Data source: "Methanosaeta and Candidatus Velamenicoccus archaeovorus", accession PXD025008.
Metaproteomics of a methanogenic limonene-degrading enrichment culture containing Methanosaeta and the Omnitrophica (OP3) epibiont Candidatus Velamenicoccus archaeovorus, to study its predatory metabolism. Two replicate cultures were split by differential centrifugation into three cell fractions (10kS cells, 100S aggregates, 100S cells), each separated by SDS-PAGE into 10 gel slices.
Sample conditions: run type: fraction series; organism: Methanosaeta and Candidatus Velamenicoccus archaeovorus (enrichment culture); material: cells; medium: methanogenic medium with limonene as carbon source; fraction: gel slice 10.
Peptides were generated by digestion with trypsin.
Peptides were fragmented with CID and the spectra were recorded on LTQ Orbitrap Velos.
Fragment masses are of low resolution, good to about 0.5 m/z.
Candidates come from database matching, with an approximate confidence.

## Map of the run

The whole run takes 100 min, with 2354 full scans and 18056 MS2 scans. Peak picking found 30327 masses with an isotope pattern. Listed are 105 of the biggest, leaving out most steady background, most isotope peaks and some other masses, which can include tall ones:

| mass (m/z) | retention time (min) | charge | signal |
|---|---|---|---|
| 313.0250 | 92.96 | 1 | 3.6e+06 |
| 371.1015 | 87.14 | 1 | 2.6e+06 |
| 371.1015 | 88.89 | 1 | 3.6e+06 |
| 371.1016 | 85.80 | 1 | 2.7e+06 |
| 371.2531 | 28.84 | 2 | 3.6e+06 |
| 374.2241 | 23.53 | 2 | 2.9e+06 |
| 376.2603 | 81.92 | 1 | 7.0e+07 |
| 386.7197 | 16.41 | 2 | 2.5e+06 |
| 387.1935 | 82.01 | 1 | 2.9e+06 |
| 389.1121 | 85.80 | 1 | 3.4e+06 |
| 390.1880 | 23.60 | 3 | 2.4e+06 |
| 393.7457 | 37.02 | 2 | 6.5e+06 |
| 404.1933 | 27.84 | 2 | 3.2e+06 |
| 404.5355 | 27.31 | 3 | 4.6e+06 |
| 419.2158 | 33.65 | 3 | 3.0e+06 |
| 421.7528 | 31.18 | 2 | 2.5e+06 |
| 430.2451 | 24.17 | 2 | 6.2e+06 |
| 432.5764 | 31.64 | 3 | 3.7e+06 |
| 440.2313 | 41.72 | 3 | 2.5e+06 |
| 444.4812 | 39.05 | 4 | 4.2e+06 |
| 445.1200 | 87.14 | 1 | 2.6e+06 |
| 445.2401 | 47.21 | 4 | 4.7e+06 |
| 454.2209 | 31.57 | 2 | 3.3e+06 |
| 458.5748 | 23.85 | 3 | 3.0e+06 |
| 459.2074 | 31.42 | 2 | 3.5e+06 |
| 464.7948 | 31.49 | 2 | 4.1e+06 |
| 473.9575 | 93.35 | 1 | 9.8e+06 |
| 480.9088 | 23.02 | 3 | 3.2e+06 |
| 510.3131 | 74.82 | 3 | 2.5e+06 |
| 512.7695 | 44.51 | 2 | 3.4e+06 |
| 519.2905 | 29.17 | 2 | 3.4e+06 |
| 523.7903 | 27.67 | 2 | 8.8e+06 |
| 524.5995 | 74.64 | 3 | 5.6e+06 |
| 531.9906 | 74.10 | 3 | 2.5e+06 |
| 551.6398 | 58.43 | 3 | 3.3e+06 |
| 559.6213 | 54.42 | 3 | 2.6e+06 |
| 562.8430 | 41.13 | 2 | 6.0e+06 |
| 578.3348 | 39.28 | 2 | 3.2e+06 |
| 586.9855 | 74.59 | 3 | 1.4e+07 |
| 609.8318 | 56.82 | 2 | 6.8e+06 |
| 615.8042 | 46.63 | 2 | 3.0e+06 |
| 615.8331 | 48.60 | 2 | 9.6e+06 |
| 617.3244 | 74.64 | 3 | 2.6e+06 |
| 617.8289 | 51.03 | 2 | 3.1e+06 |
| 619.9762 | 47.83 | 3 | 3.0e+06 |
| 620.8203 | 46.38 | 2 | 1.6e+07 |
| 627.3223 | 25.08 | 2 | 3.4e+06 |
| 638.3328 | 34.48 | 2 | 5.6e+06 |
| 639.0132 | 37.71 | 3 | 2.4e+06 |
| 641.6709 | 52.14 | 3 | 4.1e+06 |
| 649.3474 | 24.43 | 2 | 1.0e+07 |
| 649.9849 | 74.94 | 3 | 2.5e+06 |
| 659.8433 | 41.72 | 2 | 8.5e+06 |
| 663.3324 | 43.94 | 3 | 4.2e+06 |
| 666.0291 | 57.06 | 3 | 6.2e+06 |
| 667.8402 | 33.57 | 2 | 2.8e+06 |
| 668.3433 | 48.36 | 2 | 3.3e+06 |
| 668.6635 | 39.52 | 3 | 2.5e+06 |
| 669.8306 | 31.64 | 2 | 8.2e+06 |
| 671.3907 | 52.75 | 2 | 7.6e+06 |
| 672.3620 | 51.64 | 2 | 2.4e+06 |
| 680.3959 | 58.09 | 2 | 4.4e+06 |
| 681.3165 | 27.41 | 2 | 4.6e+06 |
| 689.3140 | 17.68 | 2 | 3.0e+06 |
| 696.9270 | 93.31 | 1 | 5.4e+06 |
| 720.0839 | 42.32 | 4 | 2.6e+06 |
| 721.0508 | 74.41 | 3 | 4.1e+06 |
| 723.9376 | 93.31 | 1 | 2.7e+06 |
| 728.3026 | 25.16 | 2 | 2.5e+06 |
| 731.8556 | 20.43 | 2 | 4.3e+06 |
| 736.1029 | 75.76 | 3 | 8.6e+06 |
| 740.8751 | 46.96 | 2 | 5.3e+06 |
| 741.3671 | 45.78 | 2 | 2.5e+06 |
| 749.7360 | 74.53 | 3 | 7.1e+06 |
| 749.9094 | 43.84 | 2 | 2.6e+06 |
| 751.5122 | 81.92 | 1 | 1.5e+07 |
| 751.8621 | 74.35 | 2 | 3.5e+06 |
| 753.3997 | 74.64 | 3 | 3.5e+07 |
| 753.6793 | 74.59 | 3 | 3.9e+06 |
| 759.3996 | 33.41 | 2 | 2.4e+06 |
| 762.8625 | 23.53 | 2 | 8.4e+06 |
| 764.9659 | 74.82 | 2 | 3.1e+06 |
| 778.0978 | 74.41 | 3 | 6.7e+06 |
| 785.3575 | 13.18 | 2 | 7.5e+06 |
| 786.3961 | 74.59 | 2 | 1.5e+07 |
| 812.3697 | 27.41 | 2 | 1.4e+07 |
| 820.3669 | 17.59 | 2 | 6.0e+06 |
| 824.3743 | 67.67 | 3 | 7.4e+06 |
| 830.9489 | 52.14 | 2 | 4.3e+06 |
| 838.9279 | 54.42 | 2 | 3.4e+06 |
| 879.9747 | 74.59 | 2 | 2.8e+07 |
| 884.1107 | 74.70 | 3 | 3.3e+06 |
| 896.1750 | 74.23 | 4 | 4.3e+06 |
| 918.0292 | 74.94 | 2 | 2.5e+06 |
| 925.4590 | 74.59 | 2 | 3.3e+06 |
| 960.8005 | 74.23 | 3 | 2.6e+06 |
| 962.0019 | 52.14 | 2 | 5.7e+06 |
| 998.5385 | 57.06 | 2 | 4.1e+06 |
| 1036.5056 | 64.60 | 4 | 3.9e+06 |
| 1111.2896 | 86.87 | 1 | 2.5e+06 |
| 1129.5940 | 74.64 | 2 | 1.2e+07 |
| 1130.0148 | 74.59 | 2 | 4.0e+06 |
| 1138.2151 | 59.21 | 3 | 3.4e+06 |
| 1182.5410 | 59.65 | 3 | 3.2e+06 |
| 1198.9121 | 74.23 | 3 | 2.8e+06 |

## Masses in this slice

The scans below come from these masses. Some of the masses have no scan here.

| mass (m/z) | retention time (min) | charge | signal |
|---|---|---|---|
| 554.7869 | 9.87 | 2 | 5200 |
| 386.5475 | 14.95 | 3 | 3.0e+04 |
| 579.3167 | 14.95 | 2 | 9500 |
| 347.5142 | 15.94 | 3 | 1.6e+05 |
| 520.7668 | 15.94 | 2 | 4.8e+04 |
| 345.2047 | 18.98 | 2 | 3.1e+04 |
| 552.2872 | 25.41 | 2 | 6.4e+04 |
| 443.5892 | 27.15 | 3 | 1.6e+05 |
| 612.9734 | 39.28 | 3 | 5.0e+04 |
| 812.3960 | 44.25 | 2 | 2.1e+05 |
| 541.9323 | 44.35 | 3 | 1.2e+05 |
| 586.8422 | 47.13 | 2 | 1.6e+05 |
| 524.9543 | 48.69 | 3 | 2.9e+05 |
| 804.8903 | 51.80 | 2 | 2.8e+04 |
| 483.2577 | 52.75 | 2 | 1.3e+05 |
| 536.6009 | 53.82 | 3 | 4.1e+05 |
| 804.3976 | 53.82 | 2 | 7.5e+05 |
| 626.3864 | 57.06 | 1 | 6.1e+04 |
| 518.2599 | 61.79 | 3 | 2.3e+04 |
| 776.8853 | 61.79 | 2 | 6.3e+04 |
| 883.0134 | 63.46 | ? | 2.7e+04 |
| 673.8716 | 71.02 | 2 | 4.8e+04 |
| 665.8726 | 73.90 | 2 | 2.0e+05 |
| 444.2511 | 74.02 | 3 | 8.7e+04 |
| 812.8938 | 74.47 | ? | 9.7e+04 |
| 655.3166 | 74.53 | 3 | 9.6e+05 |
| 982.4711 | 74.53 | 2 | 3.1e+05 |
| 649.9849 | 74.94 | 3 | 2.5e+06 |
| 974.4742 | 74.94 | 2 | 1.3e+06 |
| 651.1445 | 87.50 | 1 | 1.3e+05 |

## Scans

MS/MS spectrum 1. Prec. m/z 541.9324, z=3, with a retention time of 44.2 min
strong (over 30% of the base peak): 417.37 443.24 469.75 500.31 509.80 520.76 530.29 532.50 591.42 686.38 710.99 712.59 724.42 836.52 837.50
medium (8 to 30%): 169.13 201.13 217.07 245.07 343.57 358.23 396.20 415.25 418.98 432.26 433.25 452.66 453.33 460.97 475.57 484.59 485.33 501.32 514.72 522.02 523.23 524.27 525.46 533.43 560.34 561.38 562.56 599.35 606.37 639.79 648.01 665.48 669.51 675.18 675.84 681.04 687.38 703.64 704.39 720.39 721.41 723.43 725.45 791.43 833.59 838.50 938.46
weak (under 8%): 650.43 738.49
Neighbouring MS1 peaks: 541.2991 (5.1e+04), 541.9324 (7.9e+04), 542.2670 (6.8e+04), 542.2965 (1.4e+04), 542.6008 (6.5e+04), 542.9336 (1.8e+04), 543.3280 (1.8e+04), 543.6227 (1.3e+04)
Suggested sequence: VTEIYNAM[Oxidation]WGPAAGK
Posterior probability: 0.99
Peak identities: 686.38 (y7); 591.42 (y11^2 or b10^2); 712.59 (y13^2); 443.24 (y5 or b4); 500.31 (y6); 469.75 (b8^2); 509.80 (y10^2); 417.37 (y8^2); 710.99 (b13^2); 452.66 (y9^2); 606.37 (b5); 791.43 (b7); 938.46 (b8); 720.39 (b6); 687.38 (y7 M+1); 648.01 (y12^2); 639.79 (b11^2); 415.25 (a4); 396.20 (b7^2); 201.13 (b2); 501.32 (y6 M+1); 721.41 (b6 M+1)

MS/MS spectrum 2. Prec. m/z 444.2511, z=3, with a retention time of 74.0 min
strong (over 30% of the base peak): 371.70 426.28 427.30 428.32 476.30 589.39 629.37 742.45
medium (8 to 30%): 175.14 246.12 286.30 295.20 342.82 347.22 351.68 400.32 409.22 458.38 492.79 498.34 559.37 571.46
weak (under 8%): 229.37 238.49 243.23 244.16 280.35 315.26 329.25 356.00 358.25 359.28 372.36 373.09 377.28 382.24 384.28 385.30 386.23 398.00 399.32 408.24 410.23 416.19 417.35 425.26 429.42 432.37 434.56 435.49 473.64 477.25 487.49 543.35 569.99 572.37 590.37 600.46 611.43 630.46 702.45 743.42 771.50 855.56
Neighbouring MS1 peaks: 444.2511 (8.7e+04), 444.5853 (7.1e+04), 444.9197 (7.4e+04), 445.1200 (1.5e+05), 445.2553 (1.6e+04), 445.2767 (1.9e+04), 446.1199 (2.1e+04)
Suggested sequence: IGDVLMLLETAR
Posterior probability: 0.99
Peak identities: 428.32 (b8^2); 476.30 (y4); 742.45 (b7); 629.37 (b6); 589.39 (y5); 371.70 (b7^2); 351.68 (y6^2); 347.22 (y3); 295.20 (y5^2); 498.34 (b5); 492.79 (b9^2); 246.12 (y2); 175.14 (y1); 342.82 (y6-H2O^2); 543.35 (b10^2); 702.45 (y6); 385.30 (b4); 855.56 (b8); 743.42 (b7 M+1); 477.25 (y4 M+1); 590.37 (y5 M+1); 329.25 (y3-H2O); 630.46 (b6 M+1)

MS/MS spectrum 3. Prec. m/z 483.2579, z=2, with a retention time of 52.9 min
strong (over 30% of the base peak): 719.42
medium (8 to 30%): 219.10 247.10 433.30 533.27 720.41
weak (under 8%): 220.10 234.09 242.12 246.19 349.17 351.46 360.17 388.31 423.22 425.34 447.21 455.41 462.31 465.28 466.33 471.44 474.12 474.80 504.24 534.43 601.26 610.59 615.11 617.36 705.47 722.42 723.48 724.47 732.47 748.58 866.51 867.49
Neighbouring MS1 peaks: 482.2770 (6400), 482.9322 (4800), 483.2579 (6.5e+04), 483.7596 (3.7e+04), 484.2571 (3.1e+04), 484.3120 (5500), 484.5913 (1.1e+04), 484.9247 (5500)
Suggested sequence: VFWALDSK
Posterior probability: 0.99
Peak identities: 719.42 (y6); 247.10 (b2); 219.10 (a2); 720.41 (y6 M+1); 533.27 (y5); 433.30 (b3); 462.31 (y4); 732.47 (b6); 504.24 (b4); 234.09 (y2); 349.17 (y3); 866.51 (y7); 617.36 (b5); 360.17 (y6^2); 534.43 (y5 M+1); 867.49 (y7 M+1)

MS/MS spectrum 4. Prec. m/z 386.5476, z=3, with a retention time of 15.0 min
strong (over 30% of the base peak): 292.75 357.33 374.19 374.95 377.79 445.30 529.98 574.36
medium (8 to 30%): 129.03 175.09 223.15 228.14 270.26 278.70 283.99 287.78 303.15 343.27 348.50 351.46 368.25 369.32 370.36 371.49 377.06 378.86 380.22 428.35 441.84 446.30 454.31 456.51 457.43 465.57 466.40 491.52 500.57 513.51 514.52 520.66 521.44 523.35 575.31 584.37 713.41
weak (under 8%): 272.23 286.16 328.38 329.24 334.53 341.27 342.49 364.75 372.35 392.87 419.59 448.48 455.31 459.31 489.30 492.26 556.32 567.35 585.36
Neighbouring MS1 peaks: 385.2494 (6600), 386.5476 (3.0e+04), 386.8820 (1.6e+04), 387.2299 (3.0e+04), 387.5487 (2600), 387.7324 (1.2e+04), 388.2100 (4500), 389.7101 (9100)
Suggested sequence: VKDLQEAAQR
Posterior probability: 0.99
Peak identities: 374.19 (y3); 357.33 (b6^2); 445.30 (y4); 574.36 (y5); 529.98 (y9^2); 292.75 (b5^2); 303.15 (y2); 343.27 (b3); 713.41 (b6); 584.37 (b5); 446.30 (y4 M+1); 287.78 (y5^2); 223.15 (y4^2); 575.31 (y5 M+1); 175.09 (y1); 228.14 (b2); 286.16 (y2-NH3); 392.87 (b7^2); 567.35 (b5-NH3); 492.26 (b9^2); 585.36 (b5 M+1)

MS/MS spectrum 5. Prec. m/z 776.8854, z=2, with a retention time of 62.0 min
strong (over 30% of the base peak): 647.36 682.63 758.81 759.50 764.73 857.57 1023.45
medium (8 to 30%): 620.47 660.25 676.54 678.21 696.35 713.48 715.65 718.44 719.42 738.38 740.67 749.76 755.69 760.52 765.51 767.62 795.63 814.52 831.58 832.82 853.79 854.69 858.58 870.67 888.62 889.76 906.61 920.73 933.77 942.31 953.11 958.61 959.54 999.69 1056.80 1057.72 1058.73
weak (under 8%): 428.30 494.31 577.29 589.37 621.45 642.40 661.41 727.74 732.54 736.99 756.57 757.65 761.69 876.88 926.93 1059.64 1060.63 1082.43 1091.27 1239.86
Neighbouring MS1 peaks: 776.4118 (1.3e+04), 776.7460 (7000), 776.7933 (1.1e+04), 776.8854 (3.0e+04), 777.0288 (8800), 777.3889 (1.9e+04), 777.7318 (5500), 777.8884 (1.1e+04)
Suggested sequence: ESYNTTPLPDFLR
Posterior probability: 0.90
Peak identities: 857.57 (y7); 647.36 (y5); 958.61 (y8); 678.21 (b6-H2O); 858.58 (y7 M+1); 959.54 (y8 M+1); 696.35 (b6); 906.61 (b8); 577.29 (b5-H2O); 494.31 (b4)

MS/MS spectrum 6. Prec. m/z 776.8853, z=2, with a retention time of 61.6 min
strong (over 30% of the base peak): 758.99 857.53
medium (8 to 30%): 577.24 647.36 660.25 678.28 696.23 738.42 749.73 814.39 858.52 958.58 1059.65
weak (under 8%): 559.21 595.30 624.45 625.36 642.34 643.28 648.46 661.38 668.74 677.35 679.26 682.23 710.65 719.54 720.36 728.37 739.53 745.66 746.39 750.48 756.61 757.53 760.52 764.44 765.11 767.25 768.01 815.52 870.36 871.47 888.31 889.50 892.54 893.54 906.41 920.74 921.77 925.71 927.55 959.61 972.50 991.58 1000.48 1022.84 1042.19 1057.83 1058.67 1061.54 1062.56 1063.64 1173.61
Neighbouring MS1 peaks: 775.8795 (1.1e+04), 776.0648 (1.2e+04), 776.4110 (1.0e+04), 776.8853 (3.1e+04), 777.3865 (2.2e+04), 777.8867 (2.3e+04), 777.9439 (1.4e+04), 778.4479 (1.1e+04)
Same precursor as scan 5 and at about the same time. Recurring here: that scan's b6, b8, y5, y7 and y8.
Suggested sequence: ESYNTTPLPDFLR
Posterior probability: 0.99
Peak identities: 857.53 (y7); 647.36 (y5); 958.58 (y8); 678.28 (b6-H2O); 858.52 (y7 M+1); 696.23 (b6); 1059.65 (y9); 577.24 (b5-H2O); 906.41 (b8); 1173.61 (y10); 595.30 (b5); 760.52 (y6); 959.61 (y8 M+1); 648.46 (y5 M+1)

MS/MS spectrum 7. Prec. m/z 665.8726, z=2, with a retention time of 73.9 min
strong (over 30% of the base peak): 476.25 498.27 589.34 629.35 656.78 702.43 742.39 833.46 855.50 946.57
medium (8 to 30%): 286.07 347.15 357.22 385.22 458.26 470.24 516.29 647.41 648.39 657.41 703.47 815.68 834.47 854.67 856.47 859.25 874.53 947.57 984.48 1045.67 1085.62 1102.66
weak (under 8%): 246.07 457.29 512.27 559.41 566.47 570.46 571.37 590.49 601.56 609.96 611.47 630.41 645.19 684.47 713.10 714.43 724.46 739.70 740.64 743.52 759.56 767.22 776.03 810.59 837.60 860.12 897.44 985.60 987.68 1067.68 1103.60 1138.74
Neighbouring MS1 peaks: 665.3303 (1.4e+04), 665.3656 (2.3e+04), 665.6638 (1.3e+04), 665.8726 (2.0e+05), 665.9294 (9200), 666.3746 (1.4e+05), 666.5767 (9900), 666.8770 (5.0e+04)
The same neutral mass as scan 2, in a different charge state and at about the same time. The peaks in common include scan 2's b6, b7, b8, y2, y3, y4, y5 and y6.
Suggested sequence: IGDVLMLLETAR
Posterior probability: 0.99
Peak identities: 833.46 (y7); 476.25 (y4); 589.34 (y5); 702.43 (y6); 946.57 (y8); 855.50 (b8); 742.39 (b7); 629.35 (b6); 656.78 (prec-H2O^2); 498.27 (b5); 984.48 (b9); 347.15 (y3); 385.22 (b4); 834.47 (y7 M+1); 357.22 (a4); 947.57 (y8 M+1); 856.47 (b8 M+1); 286.07 (b3); 458.26 (y4-H2O); 1085.62 (b10); 703.47 (y6 M+1); 1045.67 (y9); 470.24 (a5); 714.43 (a7); 743.52 (b7 M+1); 724.46 (b7-H2O); 571.37 (y5-H2O); 630.41 (b6 M+1); 684.47 (y6-H2O); 590.49 (y5 M+1); 985.60 (b9 M+1); 246.07 (y2); 1138.74 (b11-H2O); 837.60 (b8-H2O); 1067.68 (b10-H2O); 611.47 (b6-H2O)

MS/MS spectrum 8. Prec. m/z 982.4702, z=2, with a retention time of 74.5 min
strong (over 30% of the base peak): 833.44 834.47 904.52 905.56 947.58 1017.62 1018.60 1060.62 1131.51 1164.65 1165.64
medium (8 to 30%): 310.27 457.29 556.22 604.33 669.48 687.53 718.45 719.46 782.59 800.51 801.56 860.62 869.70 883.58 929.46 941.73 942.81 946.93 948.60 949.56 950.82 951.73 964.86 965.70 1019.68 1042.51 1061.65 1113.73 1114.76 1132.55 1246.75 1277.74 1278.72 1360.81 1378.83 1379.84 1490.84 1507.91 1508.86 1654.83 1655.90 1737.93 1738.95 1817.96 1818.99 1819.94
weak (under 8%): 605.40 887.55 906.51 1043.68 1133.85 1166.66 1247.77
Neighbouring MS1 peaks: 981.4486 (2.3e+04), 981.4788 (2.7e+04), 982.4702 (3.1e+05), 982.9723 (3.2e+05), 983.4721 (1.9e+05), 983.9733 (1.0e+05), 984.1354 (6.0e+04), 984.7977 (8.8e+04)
Suggested sequence: IIDDETLM[Oxidation]IADNFFYK
Posterior probability: 0.99
Peak identities: 904.52 (y7); 833.44 (y6); 1164.65 (y9); 1017.62 (y8); 905.56 (y7 M+1); 1165.64 (y9 M+1); 1018.60 (y8 M+1); 834.47 (y6 M+1); 1060.62 (b9); 1131.51 (b10); 947.58 (b8); 1277.74 (y10); 718.45 (y5); 1507.91 (y12 or b13); 457.29 (b4 or y3); 1378.83 (y11); 1379.84 (y11 M+1); 1246.75 (b11); 1061.65 (b9 M+1); 1132.55 (b10 M+1); 604.33 (y4); 1278.72 (y10 M+1); 1654.83 (b14); 1042.51 (b9-H2O); 929.46 (b8-H2O); 800.51 (b7); 687.53 (b6); 1360.81 (b12); 1818.99 (b15 M+1); 948.60 (b8 M+1); 782.59 (b7-H2O); 860.62 (y14-H2O^2); 719.46 (y5 M+1); 1817.96 (b15); 869.70 (y14^2); 669.48 (b6-H2O); 1737.93 (y14); 1655.90 (b14 M+1); 310.27 (y2); 1490.84 (b13-NH3 or y12-NH3); 1738.95 (y14 M+1); 1113.73 (b10-H2O); 605.40 (y4 M+1); 1247.77 (b11 M+1); 887.55 (y7-NH3); 1043.68 (b9-H2O M+1)

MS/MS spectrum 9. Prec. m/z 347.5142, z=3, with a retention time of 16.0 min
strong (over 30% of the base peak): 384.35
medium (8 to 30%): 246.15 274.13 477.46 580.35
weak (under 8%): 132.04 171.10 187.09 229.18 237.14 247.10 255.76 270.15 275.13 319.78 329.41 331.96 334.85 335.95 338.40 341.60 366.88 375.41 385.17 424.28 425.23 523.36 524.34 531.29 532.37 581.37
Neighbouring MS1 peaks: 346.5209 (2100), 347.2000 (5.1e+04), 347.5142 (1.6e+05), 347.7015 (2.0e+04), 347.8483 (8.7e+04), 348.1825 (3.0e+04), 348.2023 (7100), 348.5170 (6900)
Suggested sequence: SWVHGVNNK
Posterior probability: 0.99
Peak identities: 384.35 (y7^2); 477.46 (y8^2); 274.13 (b2); 246.15 (a2); 531.29 (y5); 334.85 (y6^2); 532.37 (y5 M+1)

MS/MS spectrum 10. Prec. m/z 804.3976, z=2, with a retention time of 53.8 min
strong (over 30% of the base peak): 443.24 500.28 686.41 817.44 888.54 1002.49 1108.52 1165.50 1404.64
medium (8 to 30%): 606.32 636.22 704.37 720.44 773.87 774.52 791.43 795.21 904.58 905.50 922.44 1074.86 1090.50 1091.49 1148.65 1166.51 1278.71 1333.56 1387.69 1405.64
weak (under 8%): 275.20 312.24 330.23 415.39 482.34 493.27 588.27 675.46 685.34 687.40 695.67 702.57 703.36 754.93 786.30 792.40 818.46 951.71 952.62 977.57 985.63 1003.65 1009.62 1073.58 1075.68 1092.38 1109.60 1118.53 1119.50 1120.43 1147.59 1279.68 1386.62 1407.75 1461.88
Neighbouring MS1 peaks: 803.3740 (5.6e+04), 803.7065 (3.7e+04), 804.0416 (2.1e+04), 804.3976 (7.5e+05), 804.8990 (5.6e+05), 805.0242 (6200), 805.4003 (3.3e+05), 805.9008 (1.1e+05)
Compared with scan 1, this peptide measures about 15.99 Da lighter. Recurring here: scan 1's b5, b6, b7, y6 and y7. Moved by the same mass, divided by the ion's charge: that scan's b8 to 922.44, y13^2 to 704.37.
Suggested sequence: VTEIYNAMWGPAAGK
Posterior probability: 0.99
Peak identities: 500.28 (y6); 1165.50 (y11 or b10); 686.41 (y7); 1108.52 (b9); 1404.64 (b13); 1002.49 (y10); 817.44 (y8); 443.24 (y5 or b4); 888.54 (y9); 922.44 (b8); 1405.64 (b13 M+1); 1091.49 (b9-NH3); 795.21 (prec-H2O^2); 905.50 (b8-NH3); 720.44 (b6); 1090.50 (b9-H2O); 791.43 (b7); 1278.71 (y12); 774.52 (b7-NH3); 606.32 (b5); 1333.56 (b12); 1148.65 (b10-NH3 or y11-NH3); 1387.69 (b13-NH3); 704.37 (y13^2); 1109.60 (b9 M+1); 588.27 (b5-H2O); 1407.75 (y13); 818.46 (y8 M+1); 792.40 (b7 M+1); 703.36 (b6-NH3); 312.24 (b3-H2O); 1386.62 (b13-H2O); 330.23 (b3); 1003.65 (y10 M+1); 687.40 (y7 M+1); 415.39 (a4); 275.20 (y3); 482.34 (y6-H2O); 1092.38 (b9-NH3 M+1); 754.93 (y14^2); 1279.68 (y12 M+1)

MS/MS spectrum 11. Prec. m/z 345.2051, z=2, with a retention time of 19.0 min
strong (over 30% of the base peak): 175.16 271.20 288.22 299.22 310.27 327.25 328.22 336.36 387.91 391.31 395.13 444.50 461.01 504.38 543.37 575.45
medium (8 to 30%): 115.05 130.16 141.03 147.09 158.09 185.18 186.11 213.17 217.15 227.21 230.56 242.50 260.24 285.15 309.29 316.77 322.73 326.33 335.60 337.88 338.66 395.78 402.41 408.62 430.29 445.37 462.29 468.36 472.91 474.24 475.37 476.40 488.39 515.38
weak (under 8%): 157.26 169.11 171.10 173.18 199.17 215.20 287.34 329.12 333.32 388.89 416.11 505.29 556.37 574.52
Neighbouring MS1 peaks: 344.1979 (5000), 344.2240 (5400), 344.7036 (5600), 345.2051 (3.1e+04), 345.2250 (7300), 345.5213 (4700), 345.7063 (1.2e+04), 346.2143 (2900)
Suggested sequence: GGAIMIK
Posterior probability: 0.90
Peak identities: 504.38 (y4); 391.31 (y3); 575.45 (y5); 288.22 (y5^2); 543.37 (b6); 336.36 (prec-H2O^2); 299.22 (b4); 147.09 (y1); 430.29 (b5); 316.77 (y6^2); 260.24 (y2); 186.11 (b3); 158.09 (a3); 130.16 (y1-NH3); 115.05 (b2); 169.11 (b3-NH3); 505.29 (y4 M+1)

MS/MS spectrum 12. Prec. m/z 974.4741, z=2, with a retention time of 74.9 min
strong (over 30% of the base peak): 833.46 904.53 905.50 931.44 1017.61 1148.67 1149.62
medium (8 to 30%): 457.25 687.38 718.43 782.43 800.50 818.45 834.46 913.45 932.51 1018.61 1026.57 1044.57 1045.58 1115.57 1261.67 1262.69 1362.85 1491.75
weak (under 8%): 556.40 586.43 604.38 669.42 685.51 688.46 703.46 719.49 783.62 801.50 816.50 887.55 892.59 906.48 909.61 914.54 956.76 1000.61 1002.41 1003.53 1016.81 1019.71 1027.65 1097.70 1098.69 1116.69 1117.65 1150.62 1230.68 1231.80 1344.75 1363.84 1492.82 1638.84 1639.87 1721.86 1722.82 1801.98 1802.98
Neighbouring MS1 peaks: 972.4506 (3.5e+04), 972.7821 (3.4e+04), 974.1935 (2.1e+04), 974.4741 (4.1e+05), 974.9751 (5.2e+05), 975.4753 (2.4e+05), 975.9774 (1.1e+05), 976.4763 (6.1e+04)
Against scan 8, this peptide measures about 15.99 Da lighter. Recurring here: that scan's b6, b7, y4, y5, y6, y7 and y8. Shifted by that mass: scan 8's b8 to 931.44, b9 to 1044.57, b10 to 1115.57, b11 to 1230.68, b14 to 1638.84.
Suggested sequence: IIDDETLMIADNFFYK
Posterior probability: 0.99
Peak identities: 904.53 (y7); 1017.61 (y8); 1148.67 (y9); 833.46 (y6); 931.44 (b8); 905.50 (y7 M+1); 1149.62 (y9 M+1); 1044.57 (b9); 1018.61 (y8 M+1); 913.45 (b8-H2O); 800.50 (b7); 1115.57 (b10); 1261.67 (y10); 834.46 (y6 M+1); 718.43 (y5); 1026.57 (b9-H2O); 932.51 (b8 M+1); 1491.75 (y12 or b13); 687.38 (b6); 1045.58 (b9 M+1); 782.43 (b7-H2O); 457.25 (y3 or b4); 1362.85 (y11); 1262.69 (y10 M+1); 1116.69 (b10 M+1); 604.38 (y4); 669.42 (b6-H2O); 1363.84 (y11 M+1); 914.54 (b8-H2O M+1); 1802.98 (b15 M+1); 1801.98 (b15); 1027.65 (b9-H2O M+1); 1638.84 (b14); 801.50 (b7 M+1); 1230.68 (b11); 719.49 (y5 M+1); 1097.70 (b10-H2O); 1721.86 (y14); 816.50 (y6-NH3); 1722.82 (y14 M+1); 1639.87 (b14 M+1); 1231.80 (b11 M+1); 688.46 (b6 M+1); 1098.69 (b10-H2O M+1); 1000.61 (y8-NH3); 783.62 (b7-H2O M+1)

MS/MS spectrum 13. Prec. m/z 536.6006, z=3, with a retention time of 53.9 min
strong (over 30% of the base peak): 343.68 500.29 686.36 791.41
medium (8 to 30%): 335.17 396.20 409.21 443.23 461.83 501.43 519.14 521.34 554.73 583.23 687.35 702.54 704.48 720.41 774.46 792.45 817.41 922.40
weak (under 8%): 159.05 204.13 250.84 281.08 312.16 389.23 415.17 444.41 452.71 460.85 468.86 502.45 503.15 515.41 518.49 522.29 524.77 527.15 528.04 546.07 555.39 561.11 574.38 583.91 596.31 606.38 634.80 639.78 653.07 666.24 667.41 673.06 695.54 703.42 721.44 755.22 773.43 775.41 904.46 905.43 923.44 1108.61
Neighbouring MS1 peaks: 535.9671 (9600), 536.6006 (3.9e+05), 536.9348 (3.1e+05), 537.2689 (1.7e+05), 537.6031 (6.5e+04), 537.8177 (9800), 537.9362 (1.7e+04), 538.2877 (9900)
Same neutral mass as scan 10, in a different charge state and at about the same time. Recurring here: that scan's b6, b7, b8, b9, y6, y7, y8 and y13^2.
Suggested sequence: VTEIYNAMWGPAAGK
Posterior probability: 0.99
Peak identities: 686.36 (y7); 791.41 (b7); 500.29 (y6); 343.68 (y7^2); 922.40 (b8); 443.23 (y5 or b4); 583.23 (y11^2 or b10^2); 687.35 (y7 M+1); 461.83 (b8^2); 704.48 (y13^2); 817.41 (y8); 554.73 (b9^2); 396.20 (b7^2); 792.45 (b7 M+1); 409.21 (y8^2); 720.41 (b6); 501.43 (y6 M+1); 923.44 (b8 M+1); 905.43 (b8-NH3); 667.41 (b12^2); 606.38 (b5); 639.78 (y12^2); 904.46 (b8-H2O); 773.43 (b7-H2O); 159.05 (W immonium); 452.71 (b8-H2O^2); 204.13 (y2); 721.44 (b6 M+1); 312.16 (b3-H2O); 250.84 (y6^2); 1108.61 (b9)

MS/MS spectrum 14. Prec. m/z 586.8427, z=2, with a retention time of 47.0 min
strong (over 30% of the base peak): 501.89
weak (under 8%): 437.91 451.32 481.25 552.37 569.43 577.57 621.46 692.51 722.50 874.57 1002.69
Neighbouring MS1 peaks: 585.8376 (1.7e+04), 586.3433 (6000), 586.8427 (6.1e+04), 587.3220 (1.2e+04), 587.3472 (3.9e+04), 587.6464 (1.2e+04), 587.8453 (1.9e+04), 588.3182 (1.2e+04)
Suggested sequence: AVPNVAGIYIR
Posterior probability: 0.90
Peak identities: 501.89 (y9^2); 1002.69 (y9); 692.51 (y6); 621.46 (y5); 481.25 (b5); 722.50 (b8); 552.37 (b6); 451.32 (y3)

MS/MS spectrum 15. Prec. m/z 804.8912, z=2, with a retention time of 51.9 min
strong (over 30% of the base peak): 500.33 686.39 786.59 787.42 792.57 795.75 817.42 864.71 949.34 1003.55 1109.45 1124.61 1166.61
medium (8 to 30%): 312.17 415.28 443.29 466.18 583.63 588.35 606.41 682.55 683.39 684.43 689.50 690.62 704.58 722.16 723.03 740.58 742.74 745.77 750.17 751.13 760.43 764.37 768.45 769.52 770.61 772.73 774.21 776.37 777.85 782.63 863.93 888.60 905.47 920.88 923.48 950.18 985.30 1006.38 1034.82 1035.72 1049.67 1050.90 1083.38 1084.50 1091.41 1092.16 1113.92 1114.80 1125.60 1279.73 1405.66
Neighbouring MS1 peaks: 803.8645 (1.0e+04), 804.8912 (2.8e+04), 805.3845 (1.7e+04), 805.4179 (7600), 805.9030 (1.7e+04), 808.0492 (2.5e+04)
Relative to scan 10, this peptide measures about 0.99 Da heavier. Recurring here: scan 10's b5, y6, y7, y8 and y9.
Suggested sequence: VTEIYN[Deamidated]AMWGPAAGK
Posterior probability: 0.99
Peak identities: 1003.55 (y10); 1166.61 (y11); 500.33 (y6); 686.39 (y7); 817.42 (y8); 1109.45 (b9); 795.75 (prec-H2O^2); 792.57 (b7); 1405.66 (b13); 443.29 (b4 or y5); 923.48 (b8); 888.60 (y9); 1279.73 (y12); 606.41 (b5); 905.47 (b8-H2O); 588.35 (b5-H2O); 415.28 (a4); 312.17 (b3-H2O)

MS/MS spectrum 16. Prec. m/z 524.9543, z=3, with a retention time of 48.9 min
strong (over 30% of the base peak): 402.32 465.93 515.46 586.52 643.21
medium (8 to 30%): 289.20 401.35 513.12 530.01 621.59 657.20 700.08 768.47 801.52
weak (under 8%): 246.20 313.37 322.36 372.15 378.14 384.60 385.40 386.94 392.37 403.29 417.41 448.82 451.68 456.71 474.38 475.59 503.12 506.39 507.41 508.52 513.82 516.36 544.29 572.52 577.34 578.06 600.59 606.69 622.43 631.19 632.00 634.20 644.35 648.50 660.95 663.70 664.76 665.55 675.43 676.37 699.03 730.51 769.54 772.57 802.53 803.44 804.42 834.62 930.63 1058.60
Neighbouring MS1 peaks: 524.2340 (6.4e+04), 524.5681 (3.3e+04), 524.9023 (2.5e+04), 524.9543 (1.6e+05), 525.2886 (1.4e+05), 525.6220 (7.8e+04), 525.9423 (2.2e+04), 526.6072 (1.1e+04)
Suggested sequence: unidentified

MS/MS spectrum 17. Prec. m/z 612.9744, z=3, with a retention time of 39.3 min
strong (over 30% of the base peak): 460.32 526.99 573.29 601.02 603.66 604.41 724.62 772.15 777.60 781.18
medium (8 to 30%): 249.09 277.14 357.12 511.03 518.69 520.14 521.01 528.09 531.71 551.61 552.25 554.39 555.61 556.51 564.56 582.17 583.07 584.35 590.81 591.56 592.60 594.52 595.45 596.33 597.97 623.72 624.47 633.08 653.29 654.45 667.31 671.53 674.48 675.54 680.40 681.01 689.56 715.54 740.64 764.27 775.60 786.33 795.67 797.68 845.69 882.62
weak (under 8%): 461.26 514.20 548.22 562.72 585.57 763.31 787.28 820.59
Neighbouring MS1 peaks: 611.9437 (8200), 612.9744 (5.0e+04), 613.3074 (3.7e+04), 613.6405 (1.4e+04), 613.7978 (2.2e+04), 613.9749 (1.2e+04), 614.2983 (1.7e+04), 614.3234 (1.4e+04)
Suggested sequence: FEIGREQSDTTIGEVR
Posterior probability: 0.99
Peak identities: 781.18 (y14^2); 460.32 (y4); 573.29 (y5); 724.62 (y13^2); 689.56 (b12^2); 845.69 (y15^2); 674.48 (y6); 633.08 (b11^2); 277.14 (b2); 675.54 (y6 M+1); 775.60 (y7); 461.26 (y4 M+1)

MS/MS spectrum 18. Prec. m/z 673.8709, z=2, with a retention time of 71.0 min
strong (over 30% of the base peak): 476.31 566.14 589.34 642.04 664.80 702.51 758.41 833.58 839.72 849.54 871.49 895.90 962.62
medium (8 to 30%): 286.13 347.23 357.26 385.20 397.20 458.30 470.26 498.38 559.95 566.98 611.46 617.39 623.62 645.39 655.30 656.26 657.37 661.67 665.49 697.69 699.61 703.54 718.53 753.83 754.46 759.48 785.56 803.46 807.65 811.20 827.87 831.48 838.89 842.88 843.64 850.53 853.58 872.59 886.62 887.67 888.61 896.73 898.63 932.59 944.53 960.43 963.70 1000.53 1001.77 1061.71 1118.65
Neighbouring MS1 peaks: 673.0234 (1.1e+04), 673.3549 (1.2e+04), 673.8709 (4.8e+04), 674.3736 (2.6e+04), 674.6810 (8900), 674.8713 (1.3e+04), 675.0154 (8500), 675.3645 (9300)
Compared with scan 2, the neutral mass is about 16.00 Da heavier. Recurring here: that scan's b4, b5, y3, y4, y5 and y6. Moved by the same mass: scan 2's b6 to 645.39, b7 to 758.41, b8 to 871.49.
Suggested sequence: IGDVLM[Oxidation]LLETAR
Posterior probability: 0.99
Peak identities: 849.54 (y7); 962.62 (y8); 476.31 (y4); 589.34 (y5); 702.51 (y6); 871.49 (b8); 664.80 (prec-H2O^2); 758.41 (b7); 645.39 (b6); 347.23 (y3); 1000.53 (b9); 963.70 (y8 M+1); 385.20 (b4); 357.26 (a4); 850.53 (y7 M+1); 498.38 (b5); 286.13 (b3); 831.48 (y7-H2O); 1061.71 (y9); 872.59 (b8 M+1); 617.39 (y11^2 or a6); 458.30 (y4-H2O); 853.58 (b8-H2O); 470.26 (a5); 759.48 (b7 M+1); 703.54 (y6 M+1); 944.53 (y8-H2O)

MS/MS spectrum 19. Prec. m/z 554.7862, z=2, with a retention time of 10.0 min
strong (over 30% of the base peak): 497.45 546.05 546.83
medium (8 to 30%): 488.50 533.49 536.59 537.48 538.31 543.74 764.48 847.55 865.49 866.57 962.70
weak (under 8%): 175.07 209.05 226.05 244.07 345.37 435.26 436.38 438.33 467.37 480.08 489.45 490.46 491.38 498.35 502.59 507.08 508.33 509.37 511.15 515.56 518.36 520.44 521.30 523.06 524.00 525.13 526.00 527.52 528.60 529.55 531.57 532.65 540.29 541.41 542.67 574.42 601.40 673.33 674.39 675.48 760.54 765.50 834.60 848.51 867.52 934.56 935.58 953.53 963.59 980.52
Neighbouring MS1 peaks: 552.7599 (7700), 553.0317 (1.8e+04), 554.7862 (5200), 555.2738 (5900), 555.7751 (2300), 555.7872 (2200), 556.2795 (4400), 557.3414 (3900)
Suggested sequence: DKTYYYKK
Posterior probability: 0.95
Peak identities: 546.05 (prec-H2O^2); 497.45 (y7^2); 865.49 (y6); 962.70 (b7); 866.57 (y6 M+1); 488.50 (y7-H2O^2); 847.55 (y6-H2O); 764.48 (y5); 244.07 (b2); 226.05 (b2-H2O); 963.59 (b7 M+1); 765.50 (y5 M+1); 834.60 (b6); 601.40 (y4); 491.38 (b4-NH3); 345.37 (b3); 934.56 (a7); 508.33 (b4); 438.33 (y3)

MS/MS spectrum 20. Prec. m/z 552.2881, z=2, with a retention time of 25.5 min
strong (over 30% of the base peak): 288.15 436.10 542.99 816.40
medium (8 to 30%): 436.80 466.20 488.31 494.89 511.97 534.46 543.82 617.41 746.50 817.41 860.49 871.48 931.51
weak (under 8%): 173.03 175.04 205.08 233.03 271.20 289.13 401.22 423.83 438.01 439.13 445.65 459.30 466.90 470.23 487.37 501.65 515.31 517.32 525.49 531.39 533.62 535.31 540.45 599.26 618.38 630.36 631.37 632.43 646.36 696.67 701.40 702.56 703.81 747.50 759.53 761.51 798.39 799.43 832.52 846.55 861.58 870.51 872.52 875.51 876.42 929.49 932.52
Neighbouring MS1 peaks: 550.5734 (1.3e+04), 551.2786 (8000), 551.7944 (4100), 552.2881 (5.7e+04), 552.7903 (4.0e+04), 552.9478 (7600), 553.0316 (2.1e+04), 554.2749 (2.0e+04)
Suggested sequence: DAASLDKDLR
Posterior probability: 0.99
Peak identities: 542.99 (prec-H2O^2); 816.40 (b8); 288.15 (y2); 817.41 (b8 M+1); 494.89 (y9^2); 531.39 (y4); 759.53 (y6); 175.04 (y1); 646.36 (y5); 929.49 (b9); 798.39 (b8-H2O); 846.55 (y7); 701.40 (b7); 271.20 (y2-NH3)

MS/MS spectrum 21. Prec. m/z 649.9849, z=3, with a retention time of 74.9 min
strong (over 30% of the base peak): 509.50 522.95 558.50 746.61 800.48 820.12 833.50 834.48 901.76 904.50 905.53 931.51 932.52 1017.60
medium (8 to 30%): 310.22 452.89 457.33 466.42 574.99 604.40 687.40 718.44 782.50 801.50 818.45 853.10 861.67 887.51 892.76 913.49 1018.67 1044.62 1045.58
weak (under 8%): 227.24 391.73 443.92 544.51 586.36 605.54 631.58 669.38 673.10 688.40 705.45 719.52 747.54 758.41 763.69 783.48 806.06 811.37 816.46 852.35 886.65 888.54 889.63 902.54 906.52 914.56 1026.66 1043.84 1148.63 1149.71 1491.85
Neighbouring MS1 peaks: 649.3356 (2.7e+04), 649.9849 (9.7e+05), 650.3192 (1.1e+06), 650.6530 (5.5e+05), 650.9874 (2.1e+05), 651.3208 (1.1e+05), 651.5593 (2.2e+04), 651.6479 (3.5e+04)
Same neutral mass as scan 12, in a different charge state and at about the same time. Shared peaks include that scan's b8, b9, y4, y5, y6, y7, y8 and y9.
Suggested sequence: IIDDETLMIADNFFYK
Posterior probability: 0.99
Peak identities: 904.50 (y7); 833.50 (y6); 931.51 (b8); 522.95 (b9^2); 558.50 (b10^2); 905.53 (y7 M+1); 800.48 (b7); 509.50 (y8^2); 746.61 (y12^2 or b13^2); 834.48 (y6 M+1); 820.12 (b14^2); 932.52 (b8 M+1); 901.76 (b15^2); 1017.60 (y8); 574.99 (y9^2); 1044.62 (b9); 861.67 (y14^2); 718.44 (y5); 452.89 (y7^2); 1018.67 (y8 M+1); 466.42 (b8^2); 801.50 (b7 M+1); 457.33 (y3 or b4); 310.22 (y2); 913.49 (b8-H2O); 1045.58 (b9 M+1); 782.50 (b7-H2O); 604.40 (y4); 687.40 (b6); 892.76 (b15-H2O^2); 887.51 (y7-NH3); 1148.63 (y9); 719.52 (y5 M+1); 816.46 (y6-NH3); 605.54 (y4 M+1); 669.38 (b6-H2O); 631.58 (y10^2); 888.54 (y7-NH3 M+1); 783.48 (b7-H2O M+1); 914.56 (b8-H2O M+1); 1149.71 (y9 M+1); 688.40 (b6 M+1); 1026.66 (b9-H2O); 227.24 (b2)

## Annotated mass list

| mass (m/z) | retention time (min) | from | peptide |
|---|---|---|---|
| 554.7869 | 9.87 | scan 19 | DKTYYYKK |
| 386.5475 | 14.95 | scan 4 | VKDLQEAAQR |
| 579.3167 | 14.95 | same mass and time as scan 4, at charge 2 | VKDLQEAAQR |
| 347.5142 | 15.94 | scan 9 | SWVHGVNNK |
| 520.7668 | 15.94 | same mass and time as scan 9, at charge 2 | SWVHGVNNK |
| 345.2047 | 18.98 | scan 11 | GGAIMIK |
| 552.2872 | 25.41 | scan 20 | DAASLDKDLR |
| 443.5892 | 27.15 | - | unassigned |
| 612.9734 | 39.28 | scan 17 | FEIGREQSDTTIGEVR |
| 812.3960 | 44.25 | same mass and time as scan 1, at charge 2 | VTEIYNAM[Oxidation]WGPAAGK |
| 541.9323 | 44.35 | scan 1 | VTEIYNAM[Oxidation]WGPAAGK |
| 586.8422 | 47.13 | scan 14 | AVPNVAGIYIR |
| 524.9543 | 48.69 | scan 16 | unassigned |
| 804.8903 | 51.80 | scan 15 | VTEIYN[Deamidated]AMWGPAAGK |
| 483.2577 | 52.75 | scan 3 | VFWALDSK |
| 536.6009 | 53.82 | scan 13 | VTEIYNAMWGPAAGK |
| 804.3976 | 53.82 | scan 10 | VTEIYNAMWGPAAGK |
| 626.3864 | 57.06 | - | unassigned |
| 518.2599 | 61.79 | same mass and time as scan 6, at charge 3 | ESYNTTPLPDFLR |
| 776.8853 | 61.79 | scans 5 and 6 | ESYNTTPLPDFLR |
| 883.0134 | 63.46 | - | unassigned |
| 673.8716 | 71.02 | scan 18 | IGDVLM[Oxidation]LLETAR |
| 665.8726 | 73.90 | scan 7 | IGDVLMLLETAR |
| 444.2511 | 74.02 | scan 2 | IGDVLMLLETAR |
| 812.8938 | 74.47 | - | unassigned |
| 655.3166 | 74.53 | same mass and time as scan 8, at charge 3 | IIDDETLM[Oxidation]IADNFFYK |
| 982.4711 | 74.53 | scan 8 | IIDDETLM[Oxidation]IADNFFYK |
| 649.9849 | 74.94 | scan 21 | IIDDETLMIADNFFYK |
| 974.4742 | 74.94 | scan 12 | IIDDETLMIADNFFYK |
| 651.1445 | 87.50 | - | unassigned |